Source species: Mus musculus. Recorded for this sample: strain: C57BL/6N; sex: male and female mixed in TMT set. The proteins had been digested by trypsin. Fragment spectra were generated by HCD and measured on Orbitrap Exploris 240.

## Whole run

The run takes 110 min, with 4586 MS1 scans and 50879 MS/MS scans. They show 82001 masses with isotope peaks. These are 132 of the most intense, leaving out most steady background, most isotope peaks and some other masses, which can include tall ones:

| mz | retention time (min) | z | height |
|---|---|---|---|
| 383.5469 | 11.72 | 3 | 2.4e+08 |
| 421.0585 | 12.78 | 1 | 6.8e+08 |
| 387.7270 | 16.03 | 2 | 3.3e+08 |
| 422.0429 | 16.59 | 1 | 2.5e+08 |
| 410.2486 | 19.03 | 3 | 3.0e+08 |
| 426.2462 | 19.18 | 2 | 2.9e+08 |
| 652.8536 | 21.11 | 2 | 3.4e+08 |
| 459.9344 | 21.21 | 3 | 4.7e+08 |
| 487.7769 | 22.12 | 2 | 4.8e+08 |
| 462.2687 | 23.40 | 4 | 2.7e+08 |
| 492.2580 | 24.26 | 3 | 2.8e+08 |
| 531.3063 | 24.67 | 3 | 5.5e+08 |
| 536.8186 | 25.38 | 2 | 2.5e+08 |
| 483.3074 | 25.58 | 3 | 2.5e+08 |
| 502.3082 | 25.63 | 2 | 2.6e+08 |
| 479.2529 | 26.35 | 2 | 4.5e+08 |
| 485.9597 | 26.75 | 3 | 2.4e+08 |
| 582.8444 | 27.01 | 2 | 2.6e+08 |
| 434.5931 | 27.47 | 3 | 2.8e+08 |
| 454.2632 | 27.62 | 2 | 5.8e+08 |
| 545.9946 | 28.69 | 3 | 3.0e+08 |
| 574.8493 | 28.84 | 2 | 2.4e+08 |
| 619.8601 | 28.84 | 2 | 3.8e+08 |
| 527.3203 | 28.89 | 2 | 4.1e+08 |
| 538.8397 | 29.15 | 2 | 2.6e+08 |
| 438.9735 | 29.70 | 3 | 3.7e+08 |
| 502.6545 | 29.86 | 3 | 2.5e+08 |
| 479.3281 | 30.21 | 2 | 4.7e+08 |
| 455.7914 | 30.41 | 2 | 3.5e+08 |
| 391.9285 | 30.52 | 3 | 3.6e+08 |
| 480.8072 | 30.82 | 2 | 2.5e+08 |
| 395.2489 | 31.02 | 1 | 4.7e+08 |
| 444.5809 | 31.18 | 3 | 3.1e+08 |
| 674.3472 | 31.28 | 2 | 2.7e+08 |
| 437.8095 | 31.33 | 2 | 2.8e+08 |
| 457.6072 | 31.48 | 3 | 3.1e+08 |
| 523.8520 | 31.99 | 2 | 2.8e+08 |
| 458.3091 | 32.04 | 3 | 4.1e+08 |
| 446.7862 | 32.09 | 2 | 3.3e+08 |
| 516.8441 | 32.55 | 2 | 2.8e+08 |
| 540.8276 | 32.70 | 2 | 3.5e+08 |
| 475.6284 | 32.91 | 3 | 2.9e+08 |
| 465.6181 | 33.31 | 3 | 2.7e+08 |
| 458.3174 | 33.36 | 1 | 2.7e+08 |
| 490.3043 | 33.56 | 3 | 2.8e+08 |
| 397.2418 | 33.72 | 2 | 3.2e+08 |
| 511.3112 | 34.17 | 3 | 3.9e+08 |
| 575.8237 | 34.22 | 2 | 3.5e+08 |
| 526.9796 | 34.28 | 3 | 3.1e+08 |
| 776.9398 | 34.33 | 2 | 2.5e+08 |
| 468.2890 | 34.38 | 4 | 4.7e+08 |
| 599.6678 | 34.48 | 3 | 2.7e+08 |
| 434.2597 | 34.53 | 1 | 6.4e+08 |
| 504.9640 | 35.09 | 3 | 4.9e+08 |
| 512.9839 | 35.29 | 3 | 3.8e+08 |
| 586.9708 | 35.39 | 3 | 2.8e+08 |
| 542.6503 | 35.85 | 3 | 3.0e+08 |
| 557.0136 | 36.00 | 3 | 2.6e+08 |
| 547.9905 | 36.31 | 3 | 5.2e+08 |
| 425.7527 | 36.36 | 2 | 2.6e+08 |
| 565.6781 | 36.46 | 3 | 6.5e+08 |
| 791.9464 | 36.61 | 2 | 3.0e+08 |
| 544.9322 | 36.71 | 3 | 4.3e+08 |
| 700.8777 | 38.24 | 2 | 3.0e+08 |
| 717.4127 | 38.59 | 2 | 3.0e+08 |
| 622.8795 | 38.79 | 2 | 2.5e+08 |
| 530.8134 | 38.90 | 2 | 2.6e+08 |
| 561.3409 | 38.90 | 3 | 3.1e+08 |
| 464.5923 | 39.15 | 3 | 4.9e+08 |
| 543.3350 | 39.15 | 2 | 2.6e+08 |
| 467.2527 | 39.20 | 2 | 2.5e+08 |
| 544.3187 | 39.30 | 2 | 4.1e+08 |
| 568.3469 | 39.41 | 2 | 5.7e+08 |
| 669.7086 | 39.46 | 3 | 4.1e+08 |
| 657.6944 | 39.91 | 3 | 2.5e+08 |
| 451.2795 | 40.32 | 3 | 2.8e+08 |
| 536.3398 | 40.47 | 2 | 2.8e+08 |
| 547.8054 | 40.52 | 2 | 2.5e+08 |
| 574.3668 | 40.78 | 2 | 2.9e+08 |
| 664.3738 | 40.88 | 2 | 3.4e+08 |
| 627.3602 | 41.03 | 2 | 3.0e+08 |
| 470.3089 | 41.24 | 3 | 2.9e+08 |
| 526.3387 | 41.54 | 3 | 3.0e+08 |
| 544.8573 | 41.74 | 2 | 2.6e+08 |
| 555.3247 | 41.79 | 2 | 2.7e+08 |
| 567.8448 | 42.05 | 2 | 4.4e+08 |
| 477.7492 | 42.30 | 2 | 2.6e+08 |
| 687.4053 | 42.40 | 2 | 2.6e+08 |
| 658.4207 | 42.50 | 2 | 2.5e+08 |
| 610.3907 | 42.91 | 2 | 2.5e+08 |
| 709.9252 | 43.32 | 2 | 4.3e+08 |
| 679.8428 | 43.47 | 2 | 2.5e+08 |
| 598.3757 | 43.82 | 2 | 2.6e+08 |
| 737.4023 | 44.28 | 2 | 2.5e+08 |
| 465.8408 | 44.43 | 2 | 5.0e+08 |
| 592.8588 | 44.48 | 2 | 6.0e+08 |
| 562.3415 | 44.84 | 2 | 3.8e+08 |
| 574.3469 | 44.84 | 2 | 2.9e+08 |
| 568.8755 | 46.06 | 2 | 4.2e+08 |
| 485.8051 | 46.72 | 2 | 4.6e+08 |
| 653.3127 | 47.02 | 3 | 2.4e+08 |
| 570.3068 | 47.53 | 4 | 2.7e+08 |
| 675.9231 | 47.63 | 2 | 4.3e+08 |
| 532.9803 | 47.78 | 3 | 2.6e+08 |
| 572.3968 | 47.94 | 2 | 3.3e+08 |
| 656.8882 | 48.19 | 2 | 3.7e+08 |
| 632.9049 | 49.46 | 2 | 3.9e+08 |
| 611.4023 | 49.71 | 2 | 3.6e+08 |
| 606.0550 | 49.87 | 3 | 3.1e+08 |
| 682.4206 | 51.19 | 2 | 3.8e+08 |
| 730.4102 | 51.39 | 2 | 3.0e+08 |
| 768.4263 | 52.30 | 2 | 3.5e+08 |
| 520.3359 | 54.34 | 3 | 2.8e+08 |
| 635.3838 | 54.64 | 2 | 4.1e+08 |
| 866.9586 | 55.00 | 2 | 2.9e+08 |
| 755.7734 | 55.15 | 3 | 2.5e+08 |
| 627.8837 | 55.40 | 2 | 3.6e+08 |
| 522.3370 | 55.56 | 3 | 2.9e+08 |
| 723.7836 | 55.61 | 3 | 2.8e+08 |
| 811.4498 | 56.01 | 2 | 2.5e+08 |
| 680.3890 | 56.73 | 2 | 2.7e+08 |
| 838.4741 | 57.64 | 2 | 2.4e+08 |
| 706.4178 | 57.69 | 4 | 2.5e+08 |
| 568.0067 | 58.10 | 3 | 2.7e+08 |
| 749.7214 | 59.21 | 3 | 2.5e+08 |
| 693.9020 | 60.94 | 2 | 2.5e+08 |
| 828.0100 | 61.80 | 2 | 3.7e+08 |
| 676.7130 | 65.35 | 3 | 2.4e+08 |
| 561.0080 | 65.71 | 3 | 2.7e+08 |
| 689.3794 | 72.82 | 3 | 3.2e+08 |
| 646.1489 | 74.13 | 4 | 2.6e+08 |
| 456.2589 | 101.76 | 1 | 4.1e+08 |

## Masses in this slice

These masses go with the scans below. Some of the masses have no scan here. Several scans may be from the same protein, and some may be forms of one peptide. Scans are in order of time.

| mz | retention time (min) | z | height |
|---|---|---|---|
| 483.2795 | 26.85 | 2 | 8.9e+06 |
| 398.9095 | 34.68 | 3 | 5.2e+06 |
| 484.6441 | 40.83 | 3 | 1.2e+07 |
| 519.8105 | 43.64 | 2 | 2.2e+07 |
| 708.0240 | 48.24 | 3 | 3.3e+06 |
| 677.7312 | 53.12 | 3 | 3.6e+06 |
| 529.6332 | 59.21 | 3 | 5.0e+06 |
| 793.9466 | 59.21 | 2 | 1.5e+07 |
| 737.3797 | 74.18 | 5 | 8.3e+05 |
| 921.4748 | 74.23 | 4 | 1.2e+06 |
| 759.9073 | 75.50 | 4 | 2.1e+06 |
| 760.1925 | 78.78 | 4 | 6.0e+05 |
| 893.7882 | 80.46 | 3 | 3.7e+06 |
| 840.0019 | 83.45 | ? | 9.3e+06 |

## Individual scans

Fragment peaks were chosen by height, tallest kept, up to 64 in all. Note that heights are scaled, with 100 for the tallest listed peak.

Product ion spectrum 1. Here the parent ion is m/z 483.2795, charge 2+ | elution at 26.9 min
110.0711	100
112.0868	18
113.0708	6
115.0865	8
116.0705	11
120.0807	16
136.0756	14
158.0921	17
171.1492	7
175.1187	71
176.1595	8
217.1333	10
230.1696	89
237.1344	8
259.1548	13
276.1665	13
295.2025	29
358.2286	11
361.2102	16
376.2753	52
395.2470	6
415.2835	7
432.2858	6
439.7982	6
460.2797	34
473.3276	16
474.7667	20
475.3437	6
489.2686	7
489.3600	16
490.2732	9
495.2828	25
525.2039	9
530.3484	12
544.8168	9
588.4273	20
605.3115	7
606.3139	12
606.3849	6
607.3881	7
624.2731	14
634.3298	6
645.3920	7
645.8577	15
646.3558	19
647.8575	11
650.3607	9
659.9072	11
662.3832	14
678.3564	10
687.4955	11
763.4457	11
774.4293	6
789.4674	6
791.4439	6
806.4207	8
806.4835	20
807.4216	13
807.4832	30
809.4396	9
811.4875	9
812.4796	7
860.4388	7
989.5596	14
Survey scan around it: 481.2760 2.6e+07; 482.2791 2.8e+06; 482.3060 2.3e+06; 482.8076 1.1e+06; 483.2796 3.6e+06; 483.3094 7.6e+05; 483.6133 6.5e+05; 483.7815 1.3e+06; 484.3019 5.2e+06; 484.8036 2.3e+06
Assignment: RFSVSTLR
P(correct): 99%
From: Cytochrome P450 2D26 (Cyp2d26, Q8CIM7) (or a close relative)
Identified fragments:
110.0711	100	?
112.0868	18	imm(R-NH3)
113.0708	6	?
115.0865	8	?
116.0705	11	?
120.0807	16	imm(F)
136.0756	14	?
158.0921	17	y1-NH3
171.1492	7	?
175.1187	71	y1
176.1595	8	?
217.1333	10	?
230.1696	89	?
237.1344	8	?
259.1548	13	?
276.1665	13	?
295.2025	29	?
358.2286	11	?
361.2102	16	?
376.2753	52	?
395.2470	6	?
415.2835	7	?
432.2858	6	?
439.7982	6	?
460.2797	34	?
473.3276	16	?
474.7667	20	precursor-NH3(2+)
475.3437	6	?
489.2686	7	?
489.3600	16	?
490.2732	9	b4
495.2828	25	?
525.2039	9	?
530.3484	12	?
544.8168	9	?
588.4273	20	?
605.3115	7	?
606.3139	12	?
606.3849	6	?
607.3881	7	?
624.2731	14	?
634.3298	6	?
645.3920	7	?
645.8577	15	?
646.3558	19	?
647.8575	11	?
650.3607	9	a6
659.9072	11	?
662.3832	14	y6
678.3564	10	b6
687.4955	11	?
763.4457	11	a7
774.4293	6	?
789.4674	6	?
791.4439	6	b7
806.4207	8	?
806.4835	20	?
807.4216	13	?
807.4832	30	?
809.4396	9	y7
811.4875	9	?
812.4796	7	?
860.4388	7	?
989.5596	14	?

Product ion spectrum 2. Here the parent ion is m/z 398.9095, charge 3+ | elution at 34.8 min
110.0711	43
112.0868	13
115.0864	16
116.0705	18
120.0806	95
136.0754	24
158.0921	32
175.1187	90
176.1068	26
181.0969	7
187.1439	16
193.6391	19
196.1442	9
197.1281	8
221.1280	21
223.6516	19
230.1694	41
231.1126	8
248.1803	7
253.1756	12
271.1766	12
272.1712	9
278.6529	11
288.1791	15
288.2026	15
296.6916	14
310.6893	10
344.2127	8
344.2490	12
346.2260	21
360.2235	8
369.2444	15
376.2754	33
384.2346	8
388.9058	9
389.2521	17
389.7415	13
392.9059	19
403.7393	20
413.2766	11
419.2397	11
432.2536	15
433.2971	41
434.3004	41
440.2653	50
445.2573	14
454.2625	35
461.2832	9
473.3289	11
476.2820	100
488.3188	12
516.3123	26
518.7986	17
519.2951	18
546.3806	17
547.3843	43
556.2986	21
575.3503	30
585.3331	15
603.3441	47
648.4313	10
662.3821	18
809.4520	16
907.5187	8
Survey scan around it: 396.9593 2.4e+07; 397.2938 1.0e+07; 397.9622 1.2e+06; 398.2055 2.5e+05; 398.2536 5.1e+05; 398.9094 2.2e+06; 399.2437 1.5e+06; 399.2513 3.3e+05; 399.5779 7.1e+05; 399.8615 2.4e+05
Against scan 1, the neutral mass is about 229.16 Da heavier. Recurring here: that scan's y1, y6 and y7. Moved by the same mass: that scan's b6 to 907.5187.
Assignment: [TMT6plex]-RFSVSTLR
P(correct): 99%
From: Cytochrome P450 2D26 (Cyp2d26, Q8CIM7) (or a close relative)
Identified fragments:
110.0711	43	?
112.0868	13	imm(R-NH3)
115.0864	16	?
116.0705	18	?
120.0806	95	imm(F)
136.0754	24	?
158.0921	32	y1-NH3
175.1187	90	y1
176.1068	26	?
181.0969	7	?
187.1439	16	?
193.6391	19	b1(2+)
196.1442	9	?
197.1281	8	?
221.1280	21	?
223.6516	19	?
230.1694	41	tag ion
231.1126	8	?
248.1803	7	?
253.1756	12	?
271.1766	12	y2-NH3
272.1712	9	?
278.6529	11	?
288.1791	15	y5(2+)
288.2026	15	y2
296.6916	14	?
310.6893	10	b3(2+)
344.2127	8	?
344.2490	12	?
346.2260	21	?
360.2235	8	b4(2+)
369.2444	15	?
376.2754	33	?
384.2346	8	?
388.9058	9	?
389.2521	17	y3
389.7415	13	?
392.9059	19	precursor-H2O(3+)
403.7393	20	b5(2+)
413.2766	11	?
419.2397	11	?
432.2536	15	?
433.2971	41	?
434.3004	41	?
440.2653	50	?
445.2573	14	b6-H2O(2+)
454.2625	35	b6(2+)
461.2832	9	?
473.3289	11	?
476.2820	100	y4
488.3188	12	?
516.3123	26	b2-NH3
518.7986	17	?
519.2951	18	?
546.3806	17	?
547.3843	43	?
556.2986	21	?
575.3503	30	y5
585.3331	15	?
603.3441	47	b3-NH3
648.4313	10	?
662.3821	18	y6
809.4520	16	y7
907.5187	8	b6

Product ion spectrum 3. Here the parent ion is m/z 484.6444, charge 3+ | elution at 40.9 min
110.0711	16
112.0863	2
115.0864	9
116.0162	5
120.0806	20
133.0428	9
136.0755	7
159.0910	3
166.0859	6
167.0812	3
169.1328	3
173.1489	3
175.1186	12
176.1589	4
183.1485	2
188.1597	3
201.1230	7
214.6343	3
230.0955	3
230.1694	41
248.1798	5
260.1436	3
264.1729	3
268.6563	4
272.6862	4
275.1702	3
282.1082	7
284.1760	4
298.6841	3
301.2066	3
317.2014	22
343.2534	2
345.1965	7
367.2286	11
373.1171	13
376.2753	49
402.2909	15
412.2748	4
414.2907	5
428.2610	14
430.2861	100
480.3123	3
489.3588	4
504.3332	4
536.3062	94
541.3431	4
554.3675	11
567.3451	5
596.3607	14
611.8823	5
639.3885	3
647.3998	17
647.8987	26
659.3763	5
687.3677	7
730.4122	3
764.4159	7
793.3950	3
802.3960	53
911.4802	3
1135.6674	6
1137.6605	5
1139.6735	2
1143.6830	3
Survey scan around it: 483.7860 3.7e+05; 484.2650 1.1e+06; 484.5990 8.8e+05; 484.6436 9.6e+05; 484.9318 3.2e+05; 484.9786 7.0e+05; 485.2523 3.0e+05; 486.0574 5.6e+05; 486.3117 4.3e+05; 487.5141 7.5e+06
Assignment: [TMT6plex]-DFGLGK[TMT6plex]K[TMT6plex]
P(correct): 70%
Close rivals: none of these 30%
From: Cytochrome P450 2D26 (Cyp2d26, Q8CIM7), if the peptide is right
Identified fragments:
110.0711	16	?
112.0863	2	?
115.0864	9	?
116.0162	5	?
120.0806	20	imm(F)
133.0428	9	?
136.0755	7	?
159.0910	3	?
166.0859	6	?
167.0812	3	?
169.1328	3	?
173.1489	3	?
175.1186	12	?
176.1589	4	?
183.1485	2	?
188.1597	3	?
201.1230	7	?
214.6343	3	?
230.0955	3	?
230.1694	41	tag ion
248.1798	5	?
260.1436	3	?
264.1729	3	?
268.6563	4	?
272.6862	4	?
275.1702	3	?
282.1082	7	?
284.1760	4	?
298.6841	3	?
301.2066	3	?
317.2014	22	a1
343.2534	2	?
345.1965	7	b1
367.2286	11	?
373.1171	13	?
376.2753	49	y1
402.2909	15	?
412.2748	4	?
414.2907	5	?
428.2610	14	?
430.2861	100	?
480.3123	3	?
489.3588	4	?
504.3332	4	?
536.3062	94	?
541.3431	4	?
554.3675	11	y6(2+)
567.3451	5	?
596.3607	14	?
611.8823	5	?
639.3885	3	?
647.3998	17	?
647.8987	26	?
659.3763	5	?
687.3677	7	?
730.4122	3	?
764.4159	7	?
793.3950	3	?
802.3960	53	?
911.4802	3	?
1135.6674	6	?
1137.6605	5	?
1139.6735	2	?
1143.6830	3	?

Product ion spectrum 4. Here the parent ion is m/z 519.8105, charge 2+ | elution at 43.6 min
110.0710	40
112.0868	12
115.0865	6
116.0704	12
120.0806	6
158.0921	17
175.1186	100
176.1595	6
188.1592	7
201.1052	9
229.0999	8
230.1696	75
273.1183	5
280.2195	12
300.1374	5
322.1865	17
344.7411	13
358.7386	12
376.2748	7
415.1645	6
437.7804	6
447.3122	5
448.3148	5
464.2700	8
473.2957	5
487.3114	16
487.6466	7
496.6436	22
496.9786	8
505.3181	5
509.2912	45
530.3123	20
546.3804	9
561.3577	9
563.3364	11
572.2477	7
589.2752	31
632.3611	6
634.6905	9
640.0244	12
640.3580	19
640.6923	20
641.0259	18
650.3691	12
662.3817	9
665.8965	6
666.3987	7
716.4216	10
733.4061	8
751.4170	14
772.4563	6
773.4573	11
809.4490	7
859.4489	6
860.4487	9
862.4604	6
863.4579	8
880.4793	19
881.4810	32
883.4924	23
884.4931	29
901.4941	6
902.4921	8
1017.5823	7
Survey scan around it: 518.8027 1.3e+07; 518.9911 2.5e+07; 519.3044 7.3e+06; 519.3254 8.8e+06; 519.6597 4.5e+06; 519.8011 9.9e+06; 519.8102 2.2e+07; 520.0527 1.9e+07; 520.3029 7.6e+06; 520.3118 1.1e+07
Relative to scan 1, the neutral mass is about 73.06 Da heavier. Shared peaks include that scan's y1 and y6. Moved by the same mass: that scan's b4 to 563.3364 (b3 here), b6 to 751.4170 (b5 here).
Assignment: [TMT6plex]-FSVSTLR
P(correct): 98%
From: Cytochrome P450 2D26 (Cyp2d26, Q8CIM7) (or a close relative)
Identified fragments:
110.0710	40	?
112.0868	12	imm(R-NH3)
115.0865	6	?
116.0704	12	?
120.0806	6	imm(F)
158.0921	17	y1-NH3
175.1186	100	y1
176.1595	6	?
188.1592	7	?
201.1052	9	?
229.0999	8	?
230.1696	75	tag ion
273.1183	5	?
280.2195	12	?
300.1374	5	?
322.1865	17	?
344.7411	13	?
358.7386	12	?
376.2748	7	?
415.1645	6	?
437.7804	6	?
447.3122	5	?
448.3148	5	?
464.2700	8	b2
473.2957	5	?
487.3114	16	?
487.6466	7	?
496.6436	22	?
496.9786	8	?
505.3181	5	?
509.2912	45	?
530.3123	20	?
546.3804	9	?
561.3577	9	?
563.3364	11	b3
572.2477	7	?
589.2752	31	?
632.3611	6	b4-H2O
634.6905	9	?
640.0244	12	?
640.3580	19	?
640.6923	20	?
641.0259	18	?
650.3691	12	b4
662.3817	9	y6
665.8965	6	?
666.3987	7	?
716.4216	10	?
733.4061	8	b5-H2O
751.4170	14	b5
772.4563	6	?
773.4573	11	?
809.4490	7	?
859.4489	6	?
860.4487	9	?
862.4604	6	?
863.4579	8	?
880.4793	19	?
881.4810	32	?
883.4924	23	?
884.4931	29	?
901.4941	6	?
902.4921	8	?
1017.5823	7	?

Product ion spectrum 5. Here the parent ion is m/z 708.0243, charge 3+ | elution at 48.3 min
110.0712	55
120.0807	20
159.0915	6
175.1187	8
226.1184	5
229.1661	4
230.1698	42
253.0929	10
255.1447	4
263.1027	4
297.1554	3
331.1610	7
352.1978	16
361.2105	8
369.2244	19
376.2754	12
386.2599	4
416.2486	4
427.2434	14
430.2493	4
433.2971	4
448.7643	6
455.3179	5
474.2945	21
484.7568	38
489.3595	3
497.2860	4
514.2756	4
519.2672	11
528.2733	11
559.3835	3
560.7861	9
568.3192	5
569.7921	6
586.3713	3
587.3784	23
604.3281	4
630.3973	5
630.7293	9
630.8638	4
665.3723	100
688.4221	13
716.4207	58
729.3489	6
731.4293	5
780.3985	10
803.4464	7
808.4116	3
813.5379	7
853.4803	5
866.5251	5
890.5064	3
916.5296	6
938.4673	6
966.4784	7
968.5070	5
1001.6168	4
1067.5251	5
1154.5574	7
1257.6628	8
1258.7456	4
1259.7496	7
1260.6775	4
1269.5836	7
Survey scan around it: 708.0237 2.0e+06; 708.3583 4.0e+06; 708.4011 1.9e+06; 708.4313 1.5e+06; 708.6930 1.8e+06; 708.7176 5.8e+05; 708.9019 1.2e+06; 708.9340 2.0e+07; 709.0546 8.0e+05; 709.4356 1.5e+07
Assignment: [TMT6plex]-MLIEHDSTWDPAQPPR
P(correct): 99%
From: a variant or close relative of Cytochrome P450 2D26 (Cyp2d26, Q8CIM7)
Identified fragments:
110.0712	55	imm(H)
120.0807	20	?
159.0915	6	imm(W)
175.1187	8	y1
226.1184	5	int. QP
229.1661	4	?
230.1698	42	tag ion
253.0929	10	int. HD
255.1447	4	y2-NH3
263.1027	4	?
297.1554	3	int. PAQ
331.1610	7	?
352.1978	16	y3-NH3
361.2105	8	b1
369.2244	19	y3
376.2754	12	?
386.2599	4	?
416.2486	4	?
427.2434	14	b5(2+)
430.2493	4	?
433.2971	4	?
448.7643	6	?
455.3179	5	?
474.2945	21	b2
484.7568	38	b6(2+)
489.3595	3	?
497.2860	4	y4
514.2756	4	?
519.2672	11	b7-H2O(2+)
528.2733	11	b7(2+)
559.3835	3	a3
560.7861	9	?
568.3192	5	y5
569.7921	6	b8-H2O(2+)
586.3713	3	?
587.3784	23	b3
604.3281	4	?
630.3973	5	?
630.7293	9	?
630.8638	4	?
665.3723	100	y6
688.4221	13	a4
716.4207	58	b4
729.3489	6	b10(2+)
731.4293	5	?
780.3985	10	y7
803.4464	7	?
808.4116	3	?
813.5379	7	?
853.4803	5	b5
866.5251	5	?
890.5064	3	?
916.5296	6	?
938.4673	6	?
966.4784	7	y8
968.5070	5	b6
1001.6168	4	?
1067.5251	5	y9
1154.5574	7	y10
1257.6628	8	?
1258.7456	4	?
1259.7496	7	?
1260.6775	4	?
1269.5836	7	y11

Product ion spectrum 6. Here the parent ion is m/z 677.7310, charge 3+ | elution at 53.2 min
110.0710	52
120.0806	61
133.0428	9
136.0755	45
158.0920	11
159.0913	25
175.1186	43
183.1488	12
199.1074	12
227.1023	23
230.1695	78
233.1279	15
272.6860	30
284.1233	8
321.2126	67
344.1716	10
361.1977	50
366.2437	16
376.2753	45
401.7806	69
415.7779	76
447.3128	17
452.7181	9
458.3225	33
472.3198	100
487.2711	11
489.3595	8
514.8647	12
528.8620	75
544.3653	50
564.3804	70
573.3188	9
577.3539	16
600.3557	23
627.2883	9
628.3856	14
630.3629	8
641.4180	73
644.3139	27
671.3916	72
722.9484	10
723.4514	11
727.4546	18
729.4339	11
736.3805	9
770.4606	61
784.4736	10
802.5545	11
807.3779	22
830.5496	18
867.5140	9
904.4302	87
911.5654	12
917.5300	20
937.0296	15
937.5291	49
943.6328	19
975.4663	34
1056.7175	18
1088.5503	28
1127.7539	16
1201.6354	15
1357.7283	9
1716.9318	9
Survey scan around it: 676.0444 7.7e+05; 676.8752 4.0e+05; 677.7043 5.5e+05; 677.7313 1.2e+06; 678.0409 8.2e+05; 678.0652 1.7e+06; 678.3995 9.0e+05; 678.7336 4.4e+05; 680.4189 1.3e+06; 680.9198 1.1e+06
Assignment: [TMT6plex]-SK[TMT6plex]GVILAPYGPEWR
P(correct): 99%
From: Cytochrome P450 2D26 (Cyp2d26, Q8CIM7)
Identified fragments:
110.0710	52	?
120.0806	61	?
133.0428	9	?
136.0755	45	imm(Y)
158.0920	11	y1-NH3
159.0913	25	imm(W)
175.1186	43	y1
183.1488	12	?
199.1074	12	int. PE-CO
227.1023	23	int. PE
230.1695	78	tag ion
233.1279	15	?
272.6860	30	?
284.1233	8	int. GPE
321.2126	67	?
344.1716	10	y2-NH3
361.1977	50	y2
366.2437	16	b3(2+)
376.2753	45	?
401.7806	69	?
415.7779	76	b4(2+)
447.3128	17	?
452.7181	9	y7(2+)
458.3225	33	?
472.3198	100	b5(2+)
487.2711	11	?
489.3595	8	?
514.8647	12	?
528.8620	75	b6(2+)
544.3653	50	?
564.3804	70	b7(2+)
573.3188	9	?
577.3539	16	?
600.3557	23	?
627.2883	9	y5-NH3
628.3856	14	?
630.3629	8	?
641.4180	73	?
644.3139	27	y5
671.3916	72	?
722.9484	10	b10(2+)
723.4514	11	b10(2+) M+1
727.4546	18	?
729.4339	11	?
736.3805	9	?
770.4606	61	?
784.4736	10	?
802.5545	11	a4
807.3779	22	y6
830.5496	18	b4
867.5140	9	?
904.4302	87	y7
911.5654	12	?
917.5300	20	?
937.0296	15	?
937.5291	49	?
943.6328	19	b5
975.4663	34	y8
1056.7175	18	b6
1088.5503	28	y9
1127.7539	16	b7
1201.6354	15	y10
1357.7283	9	y12
1716.9318	9	?

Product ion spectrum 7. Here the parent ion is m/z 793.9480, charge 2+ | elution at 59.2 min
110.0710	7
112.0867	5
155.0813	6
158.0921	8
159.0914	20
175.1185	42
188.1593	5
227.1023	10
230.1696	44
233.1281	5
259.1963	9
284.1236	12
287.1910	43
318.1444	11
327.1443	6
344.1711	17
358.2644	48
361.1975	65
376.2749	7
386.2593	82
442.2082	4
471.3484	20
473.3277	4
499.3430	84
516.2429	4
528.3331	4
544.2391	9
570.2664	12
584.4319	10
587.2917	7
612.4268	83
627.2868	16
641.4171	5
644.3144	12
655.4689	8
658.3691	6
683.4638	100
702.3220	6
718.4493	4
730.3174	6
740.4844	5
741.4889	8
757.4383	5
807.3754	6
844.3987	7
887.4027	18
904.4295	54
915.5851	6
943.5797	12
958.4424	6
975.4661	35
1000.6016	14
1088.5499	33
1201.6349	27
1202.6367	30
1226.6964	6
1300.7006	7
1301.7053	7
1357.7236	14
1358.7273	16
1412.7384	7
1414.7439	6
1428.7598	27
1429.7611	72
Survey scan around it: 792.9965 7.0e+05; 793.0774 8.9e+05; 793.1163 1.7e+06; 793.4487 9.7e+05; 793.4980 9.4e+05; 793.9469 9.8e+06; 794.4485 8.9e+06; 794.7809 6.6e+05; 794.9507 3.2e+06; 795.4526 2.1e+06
Relative to scan 6, the neutral mass is about 444.29 Da lighter. Shared peaks include scan 6's y1, y2, y5, y6, y7, y8, y9 and y10. Shifted by that mass: scan 6's b4 to 386.2593 (b2 here), b5 to 499.3430 (b3 here), b6 to 612.4268 (b4 here), b7 to 683.4638 (b5 here).
Assignment: [TMT6plex]-GVILAPYGPEWR
P(correct): 99%
From: Cytochrome P450 2D26 (Cyp2d26, Q8CIM7)
Identified fragments:
110.0710	7	?
112.0867	5	imm(R-NH3)
155.0813	6	int. GP
158.0921	8	y1-NH3
159.0914	20	imm(W)
175.1185	42	y1
188.1593	5	?
227.1023	10	int. PE
230.1696	44	tag ion
233.1281	5	?
259.1963	9	a1
284.1236	12	int. GPE
287.1910	43	b1
318.1444	11	int. PYG
327.1443	6	?
344.1711	17	y2-NH3
358.2644	48	a2
361.1975	65	y2
376.2749	7	?
386.2593	82	b2
442.2082	4	?
471.3484	20	a3
473.3277	4	?
499.3430	84	b3
516.2429	4	?
528.3331	4	?
544.2391	9	int. PYGPE
570.2664	12	y4-NH3
584.4319	10	a4
587.2917	7	y4
612.4268	83	b4
627.2868	16	y5-NH3
641.4171	5	?
644.3144	12	y5
655.4689	8	a5
658.3691	6	?
683.4638	100	b5
702.3220	6	?
718.4493	4	?
730.3174	6	int. PYGPEW
740.4844	5	?
741.4889	8	?
757.4383	5	?
807.3754	6	y6
844.3987	7	?
887.4027	18	y7-NH3
904.4295	54	y7
915.5851	6	a7
943.5797	12	b7
958.4424	6	y8-NH3
975.4661	35	y8
1000.6016	14	b8
1088.5499	33	y9
1201.6349	27	y10
1202.6367	30	y10 M+1
1226.6964	6	b10
1300.7006	7	y11
1301.7053	7	y11 M+1
1357.7236	14	?
1358.7273	16	?
1412.7384	7	?
1414.7439	6	?
1428.7598	27	?
1429.7611	72	?

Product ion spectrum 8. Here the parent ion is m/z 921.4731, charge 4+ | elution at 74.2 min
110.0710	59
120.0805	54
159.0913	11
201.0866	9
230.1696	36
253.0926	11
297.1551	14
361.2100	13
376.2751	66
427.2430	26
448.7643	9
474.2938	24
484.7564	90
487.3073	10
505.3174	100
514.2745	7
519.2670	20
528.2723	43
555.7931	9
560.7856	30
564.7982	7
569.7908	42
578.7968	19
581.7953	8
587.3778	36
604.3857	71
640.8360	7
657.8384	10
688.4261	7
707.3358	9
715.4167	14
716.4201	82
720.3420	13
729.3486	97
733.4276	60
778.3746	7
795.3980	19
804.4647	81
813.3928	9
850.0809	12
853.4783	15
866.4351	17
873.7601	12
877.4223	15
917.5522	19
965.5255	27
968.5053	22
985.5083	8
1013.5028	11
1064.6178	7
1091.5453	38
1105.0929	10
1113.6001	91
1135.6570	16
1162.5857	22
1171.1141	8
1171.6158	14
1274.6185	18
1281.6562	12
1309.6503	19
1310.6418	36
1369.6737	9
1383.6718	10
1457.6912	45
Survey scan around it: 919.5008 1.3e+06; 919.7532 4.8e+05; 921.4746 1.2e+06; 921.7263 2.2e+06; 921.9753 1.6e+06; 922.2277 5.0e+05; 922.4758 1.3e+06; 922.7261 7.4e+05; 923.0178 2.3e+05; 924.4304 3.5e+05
Against scan 5, this peptide measures about 1560.81 Da heavier. Recurring here: that scan's b3, b4, b5, b5(2+), b6, b6(2+), b7(2+) and b10(2+).
Assignment: [TMT6plex]-MLIEHDSTWDPAQPPRDLTDAFLAEVEK[TMT6plex]
P(correct): 99%
From: a variant or close relative of Cytochrome P450 2D26 (Cyp2d26, Q8CIM7)
Identified fragments:
110.0710	59	imm(H)
120.0805	54	imm(F)
159.0913	11	imm(W)
201.0866	9	int. AE
230.1696	36	tag ion
253.0926	11	int. HD
297.1551	14	int. PAQ
361.2100	13	b1
376.2751	66	y1
427.2430	26	b5(2+)
448.7643	9	?
474.2938	24	b2
484.7564	90	b6(2+)
487.3073	10	y2-H2O
505.3174	100	y2
514.2745	7	?
519.2670	20	b7-H2O(2+)
528.2723	43	b7(2+)
555.7931	9	?
560.7856	30	?
564.7982	7	?
569.7908	42	b8-H2O(2+)
578.7968	19	b8(2+)
581.7953	8	?
587.3778	36	b3
604.3857	71	y3
640.8360	7	?
657.8384	10	?
688.4261	7	a4
707.3358	9	?
715.4167	14	y4-H2O
716.4201	82	b4
720.3420	13	b10-H2O(2+)
729.3486	97	b10(2+)
733.4276	60	y4
778.3746	7	?
795.3980	19	?
804.4647	81	y5
813.3928	9	b12(2+)
850.0809	12	b20(3+)
853.4783	15	b5
866.4351	17	?
873.7601	12	b21(3+)
877.4223	15	b13(2+)
917.5522	19	y6
965.5255	27	y15(2+)
968.5053	22	b6
985.5083	8	?
1013.5028	11	?
1064.6178	7	y7
1091.5453	38	?
1105.0929	10	y18-NH3(2+)
1113.6001	91	y18(2+)
1135.6570	16	y8
1162.5857	22	?
1171.1141	8	y19(2+)
1171.6158	14	y19(2+) M+1
1274.6185	18	b20(2+)
1281.6562	12	?
1309.6503	19	?
1310.6418	36	?
1369.6737	9	?
1383.6718	10	b22(2+)
1457.6912	45	b10

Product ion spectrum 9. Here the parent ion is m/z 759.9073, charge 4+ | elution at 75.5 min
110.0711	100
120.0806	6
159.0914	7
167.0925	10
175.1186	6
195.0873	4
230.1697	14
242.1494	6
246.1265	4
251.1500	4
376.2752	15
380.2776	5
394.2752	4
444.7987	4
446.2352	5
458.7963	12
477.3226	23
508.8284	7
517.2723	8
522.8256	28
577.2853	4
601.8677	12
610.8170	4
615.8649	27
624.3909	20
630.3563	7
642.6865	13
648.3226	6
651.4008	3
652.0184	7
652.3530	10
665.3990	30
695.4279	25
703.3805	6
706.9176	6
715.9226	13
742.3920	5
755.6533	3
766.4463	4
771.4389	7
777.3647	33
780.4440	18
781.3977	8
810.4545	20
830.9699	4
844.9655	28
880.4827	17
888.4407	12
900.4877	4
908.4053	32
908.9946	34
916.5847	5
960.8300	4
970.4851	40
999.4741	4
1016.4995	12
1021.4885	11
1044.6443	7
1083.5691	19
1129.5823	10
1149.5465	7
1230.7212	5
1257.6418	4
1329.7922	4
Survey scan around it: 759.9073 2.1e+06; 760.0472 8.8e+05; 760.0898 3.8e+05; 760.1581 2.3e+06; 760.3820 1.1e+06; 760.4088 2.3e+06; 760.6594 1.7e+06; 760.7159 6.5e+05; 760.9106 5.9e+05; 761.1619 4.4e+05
Assignment: [TMT6plex]-K[TMT6plex]SLEQWVTEEAGHLC[Carbamidomethyl]DAFTK[TMT6plex]
P(correct): 99%
From: Cytochrome P450 2D26 (Cyp2d26, Q8CIM7)
Identified fragments:
110.0711	100	imm(H)
120.0806	6	imm(F)
159.0914	7	imm(W)
167.0925	10	int. GH-CO
175.1186	6	?
195.0873	4	int. GH
230.1697	14	tag ion
242.1494	6	?
246.1265	4	?
251.1500	4	int. HL
376.2752	15	y1
380.2776	5	?
394.2752	4	b3(2+)
444.7987	4	?
446.2352	5	?
458.7963	12	b4(2+)
477.3226	23	y2
508.8284	7	?
517.2723	8	?
522.8256	28	b5(2+)
577.2853	4	?
601.8677	12	?
610.8170	4	y8(2+)
615.8649	27	b6(2+)
624.3909	20	y3
630.3563	7	?
642.6865	13	?
648.3226	6	?
651.4008	3	?
652.0184	7	b13(3+)
652.3530	10	b13(3+) M+1
665.3990	30	b7(2+)
695.4279	25	y4
703.3805	6	?
706.9176	6	b8-H2O(2+)
715.9226	13	b8(2+)
742.3920	5	?
755.6533	3	precursor-NH3(4+)
766.4463	4	?
771.4389	7	b9-H2O(2+)
777.3647	33	?
780.4440	18	b9(2+)
781.3977	8	b16(3+)
810.4545	20	y5
830.9699	4	?
844.9655	28	b10(2+)
880.4827	17	b11(2+)
888.4407	12	?
900.4877	4	b12-NH3(2+)
908.4053	32	?
908.9946	34	b12(2+)
916.5847	5	b4
960.8300	4	?
970.4851	40	y6
999.4741	4	?
1016.4995	12	?
1021.4885	11	?
1044.6443	7	b5
1083.5691	19	y7
1129.5823	10	?
1149.5465	7	?
1230.7212	5	b6
1257.6418	4	?
1329.7922	4	b7

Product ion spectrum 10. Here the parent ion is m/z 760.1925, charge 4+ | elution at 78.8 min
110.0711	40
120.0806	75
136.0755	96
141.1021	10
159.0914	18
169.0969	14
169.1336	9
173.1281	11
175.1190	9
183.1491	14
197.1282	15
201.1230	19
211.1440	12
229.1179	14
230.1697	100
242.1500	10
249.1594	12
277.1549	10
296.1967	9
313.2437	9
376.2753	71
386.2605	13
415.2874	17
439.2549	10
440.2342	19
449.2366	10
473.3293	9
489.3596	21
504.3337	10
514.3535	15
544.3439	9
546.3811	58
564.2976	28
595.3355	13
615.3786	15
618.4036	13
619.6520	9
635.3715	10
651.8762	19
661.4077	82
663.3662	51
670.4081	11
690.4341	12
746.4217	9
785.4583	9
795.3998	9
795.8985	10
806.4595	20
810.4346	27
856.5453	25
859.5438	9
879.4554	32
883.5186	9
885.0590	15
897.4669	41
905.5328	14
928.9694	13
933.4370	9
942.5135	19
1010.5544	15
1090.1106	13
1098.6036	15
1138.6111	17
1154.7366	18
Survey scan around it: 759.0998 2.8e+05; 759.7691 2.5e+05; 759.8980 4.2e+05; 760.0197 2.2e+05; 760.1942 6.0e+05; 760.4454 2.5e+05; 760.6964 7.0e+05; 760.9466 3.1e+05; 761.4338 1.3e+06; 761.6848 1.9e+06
Assignment: [TMT6plex]-YGNVFSLQMAWK[TMT6plex]PVVVVN[Deamidated]GLK[TMT6plex]
P(correct): 99%
From: Cytochrome P450 2D26 (Cyp2d26, Q8CIM7)
Identified fragments:
110.0711	40	?
120.0806	75	imm(F)
136.0755	96	imm(Y)
141.1021	10	?
159.0914	18	imm(W)
169.0969	14	?
169.1336	9	int. PV-CO
173.1281	11	int. SL-CO
175.1190	9	?
183.1491	14	?
197.1282	15	int. PV
201.1230	19	int. SL
211.1440	12	?
229.1179	14	?
230.1697	100	tag ion
242.1500	10	int. LQ
249.1594	12	?
277.1549	10	?
296.1967	9	int. PVV
313.2437	9	?
376.2753	71	y1
386.2605	13	?
415.2874	17	?
439.2549	10	?
440.2342	19	?
449.2366	10	?
473.3293	9	?
489.3596	21	y2
504.3337	10	?
514.3535	15	?
544.3439	9	int. WK[TMT6plex]
546.3811	58	y3
564.2976	28	b3
595.3355	13	?
615.3786	15	int. AWK[TMT6plex]
618.4036	13	?
619.6520	9	?
635.3715	10	a4
651.8762	19	?
661.4077	82	y4
663.3662	51	b4
670.4081	11	?
690.4341	12	?
746.4217	9	int. MAWK[TMT6plex]
785.4583	9	?
795.3998	9	?
795.8985	10	?
806.4595	20	?
810.4346	27	b5
856.5453	25	?
859.5438	9	y6
879.4554	32	b6-H2O
883.5186	9	?
885.0590	15	y12(2+)
897.4669	41	b6
905.5328	14	?
928.9694	13	?
933.4370	9	?
942.5135	19	b12(2+)
1010.5544	15	b7
1090.1106	13	b15(2+)
1098.6036	15	?
1138.6111	17	b8
1154.7366	18	y9

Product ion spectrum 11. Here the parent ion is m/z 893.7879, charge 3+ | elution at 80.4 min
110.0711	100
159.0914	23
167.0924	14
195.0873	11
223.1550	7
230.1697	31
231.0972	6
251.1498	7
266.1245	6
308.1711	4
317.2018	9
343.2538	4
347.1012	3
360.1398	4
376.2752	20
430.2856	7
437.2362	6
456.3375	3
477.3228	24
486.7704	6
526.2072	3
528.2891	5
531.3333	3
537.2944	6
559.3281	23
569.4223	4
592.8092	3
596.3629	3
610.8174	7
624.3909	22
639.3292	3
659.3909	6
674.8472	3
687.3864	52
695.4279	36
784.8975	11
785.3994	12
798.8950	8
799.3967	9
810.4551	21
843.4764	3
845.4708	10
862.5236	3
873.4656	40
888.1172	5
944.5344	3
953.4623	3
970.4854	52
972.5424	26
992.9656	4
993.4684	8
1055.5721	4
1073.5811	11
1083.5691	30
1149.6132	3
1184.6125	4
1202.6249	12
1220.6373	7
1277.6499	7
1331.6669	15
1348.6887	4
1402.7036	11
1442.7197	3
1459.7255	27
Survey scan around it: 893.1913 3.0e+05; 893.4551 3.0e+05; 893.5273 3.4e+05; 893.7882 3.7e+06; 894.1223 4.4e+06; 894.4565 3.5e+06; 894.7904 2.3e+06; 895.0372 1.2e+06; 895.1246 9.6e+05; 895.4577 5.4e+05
Against scan 9, this peptide measures about 357.26 Da lighter. The peaks in common include that scan's y1, y2, y3, y4, y5, y6, y7 and y8(2+). Moved by the same mass: scan 9's b4 to 559.3281 (b3 here), b5 to 687.3864 (b4 here), b6 to 873.4656 (b5 here), b7 to 972.5424 (b6 here).
Assignment: [TMT6plex]-SLEQWVTEEAGHLC[Carbamidomethyl]DAFTK[TMT6plex]
P(correct): 99%
From: Cytochrome P450 2D26 (Cyp2d26, Q8CIM7)
Identified fragments:
110.0711	100	imm(H)
159.0914	23	imm(W)
167.0924	14	int. GH-CO
195.0873	11	int. GH
223.1550	7	int. HL-CO
230.1697	31	tag ion
231.0972	6	int. TE
251.1498	7	int. HL
266.1245	6	int. AGH
308.1711	4	int. GHL
317.2018	9	b1
343.2538	4	?
347.1012	3	int. C[Carbamidomethyl]DA
360.1398	4	int. TEE
376.2752	20	y1
430.2856	7	b2
437.2362	6	?
456.3375	3	?
477.3228	24	y2
486.7704	6	?
526.2072	3	int. HLC[Carbamidomethyl]D
528.2891	5	?
531.3333	3	a3
537.2944	6	?
559.3281	23	b3
569.4223	4	?
592.8092	3	?
596.3629	3	?
610.8174	7	y8(2+)
624.3909	22	y3
639.3292	3	y9(2+)
659.3909	6	a4
674.8472	3	y10(2+)
687.3864	52	b4
695.4279	36	y4
784.8975	11	?
785.3994	12	?
798.8950	8	b12(2+)
799.3967	9	b12(2+) M+1
810.4551	21	y5
843.4764	3	?
845.4708	10	a5
862.5236	3	?
873.4656	40	b5
888.1172	5	precursor-NH3(3+)
944.5344	3	a6
953.4623	3	y6-NH3
970.4854	52	y6
972.5424	26	b6
992.9656	4	b15(2+)
993.4684	8	b15(2+) M+1
1055.5721	4	b7-H2O
1073.5811	11	b7
1083.5691	30	y7
1149.6132	3	?
1184.6125	4	b8-H2O
1202.6249	12	b8
1220.6373	7	y8
1277.6499	7	y9
1331.6669	15	b9
1348.6887	4	y10
1402.7036	11	b10
1442.7197	3	?
1459.7255	27	b11

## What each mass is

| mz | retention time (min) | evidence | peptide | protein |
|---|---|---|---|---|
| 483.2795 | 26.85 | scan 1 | RFSVSTLR | Cyp2d26 (or a close relative) |
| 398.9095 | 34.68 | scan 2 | [TMT6plex]-RFSVSTLR | Cyp2d26 (or a close relative) |
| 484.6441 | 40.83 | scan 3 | [TMT6plex]-DFGLGK[TMT6plex]K[TMT6plex] (uncertain) | Cyp2d26, if the peptide is right |
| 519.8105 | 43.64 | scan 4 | [TMT6plex]-FSVSTLR | Cyp2d26 (or a close relative) |
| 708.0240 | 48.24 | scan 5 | [TMT6plex]-MLIEHDSTWDPAQPPR | a variant or close relative of Cyp2d26 |
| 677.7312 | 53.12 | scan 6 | [TMT6plex]-SK[TMT6plex]GVILAPYGPEWR | Cyp2d26 |
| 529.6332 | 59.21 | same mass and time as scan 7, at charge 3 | [TMT6plex]-GVILAPYGPEWR | Cyp2d26 |
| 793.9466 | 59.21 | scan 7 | [TMT6plex]-GVILAPYGPEWR | Cyp2d26 |
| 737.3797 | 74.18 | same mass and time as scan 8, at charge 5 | [TMT6plex]-MLIEHDSTWDPAQPPRDLTDAFLAEVEK[TMT6plex] | a variant or close relative of Cyp2d26 |
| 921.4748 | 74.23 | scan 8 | [TMT6plex]-MLIEHDSTWDPAQPPRDLTDAFLAEVEK[TMT6plex] | a variant or close relative of Cyp2d26 |
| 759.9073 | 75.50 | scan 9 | [TMT6plex]-K[TMT6plex]SLEQWVTEEAGHLC[Carbamidomethyl]DAFTK[TMT6plex] | Cyp2d26 |
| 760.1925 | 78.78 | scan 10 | [TMT6plex]-YGNVFSLQMAWK[TMT6plex]PVVVVN[Deamidated]GLK[TMT6plex] | Cyp2d26 |
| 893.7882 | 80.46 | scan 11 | [TMT6plex]-SLEQWVTEEAGHLC[Carbamidomethyl]DAFTK[TMT6plex] | Cyp2d26 |
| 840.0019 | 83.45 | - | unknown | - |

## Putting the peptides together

- Scans 1, 2, 4, 5, 6, 7, 8, 9, 10 and 11: 9 peptides of Cytochrome P450 2D26 (Cyp2d26, Q8CIM7) or of its close relatives. Scan 3 may belong here too.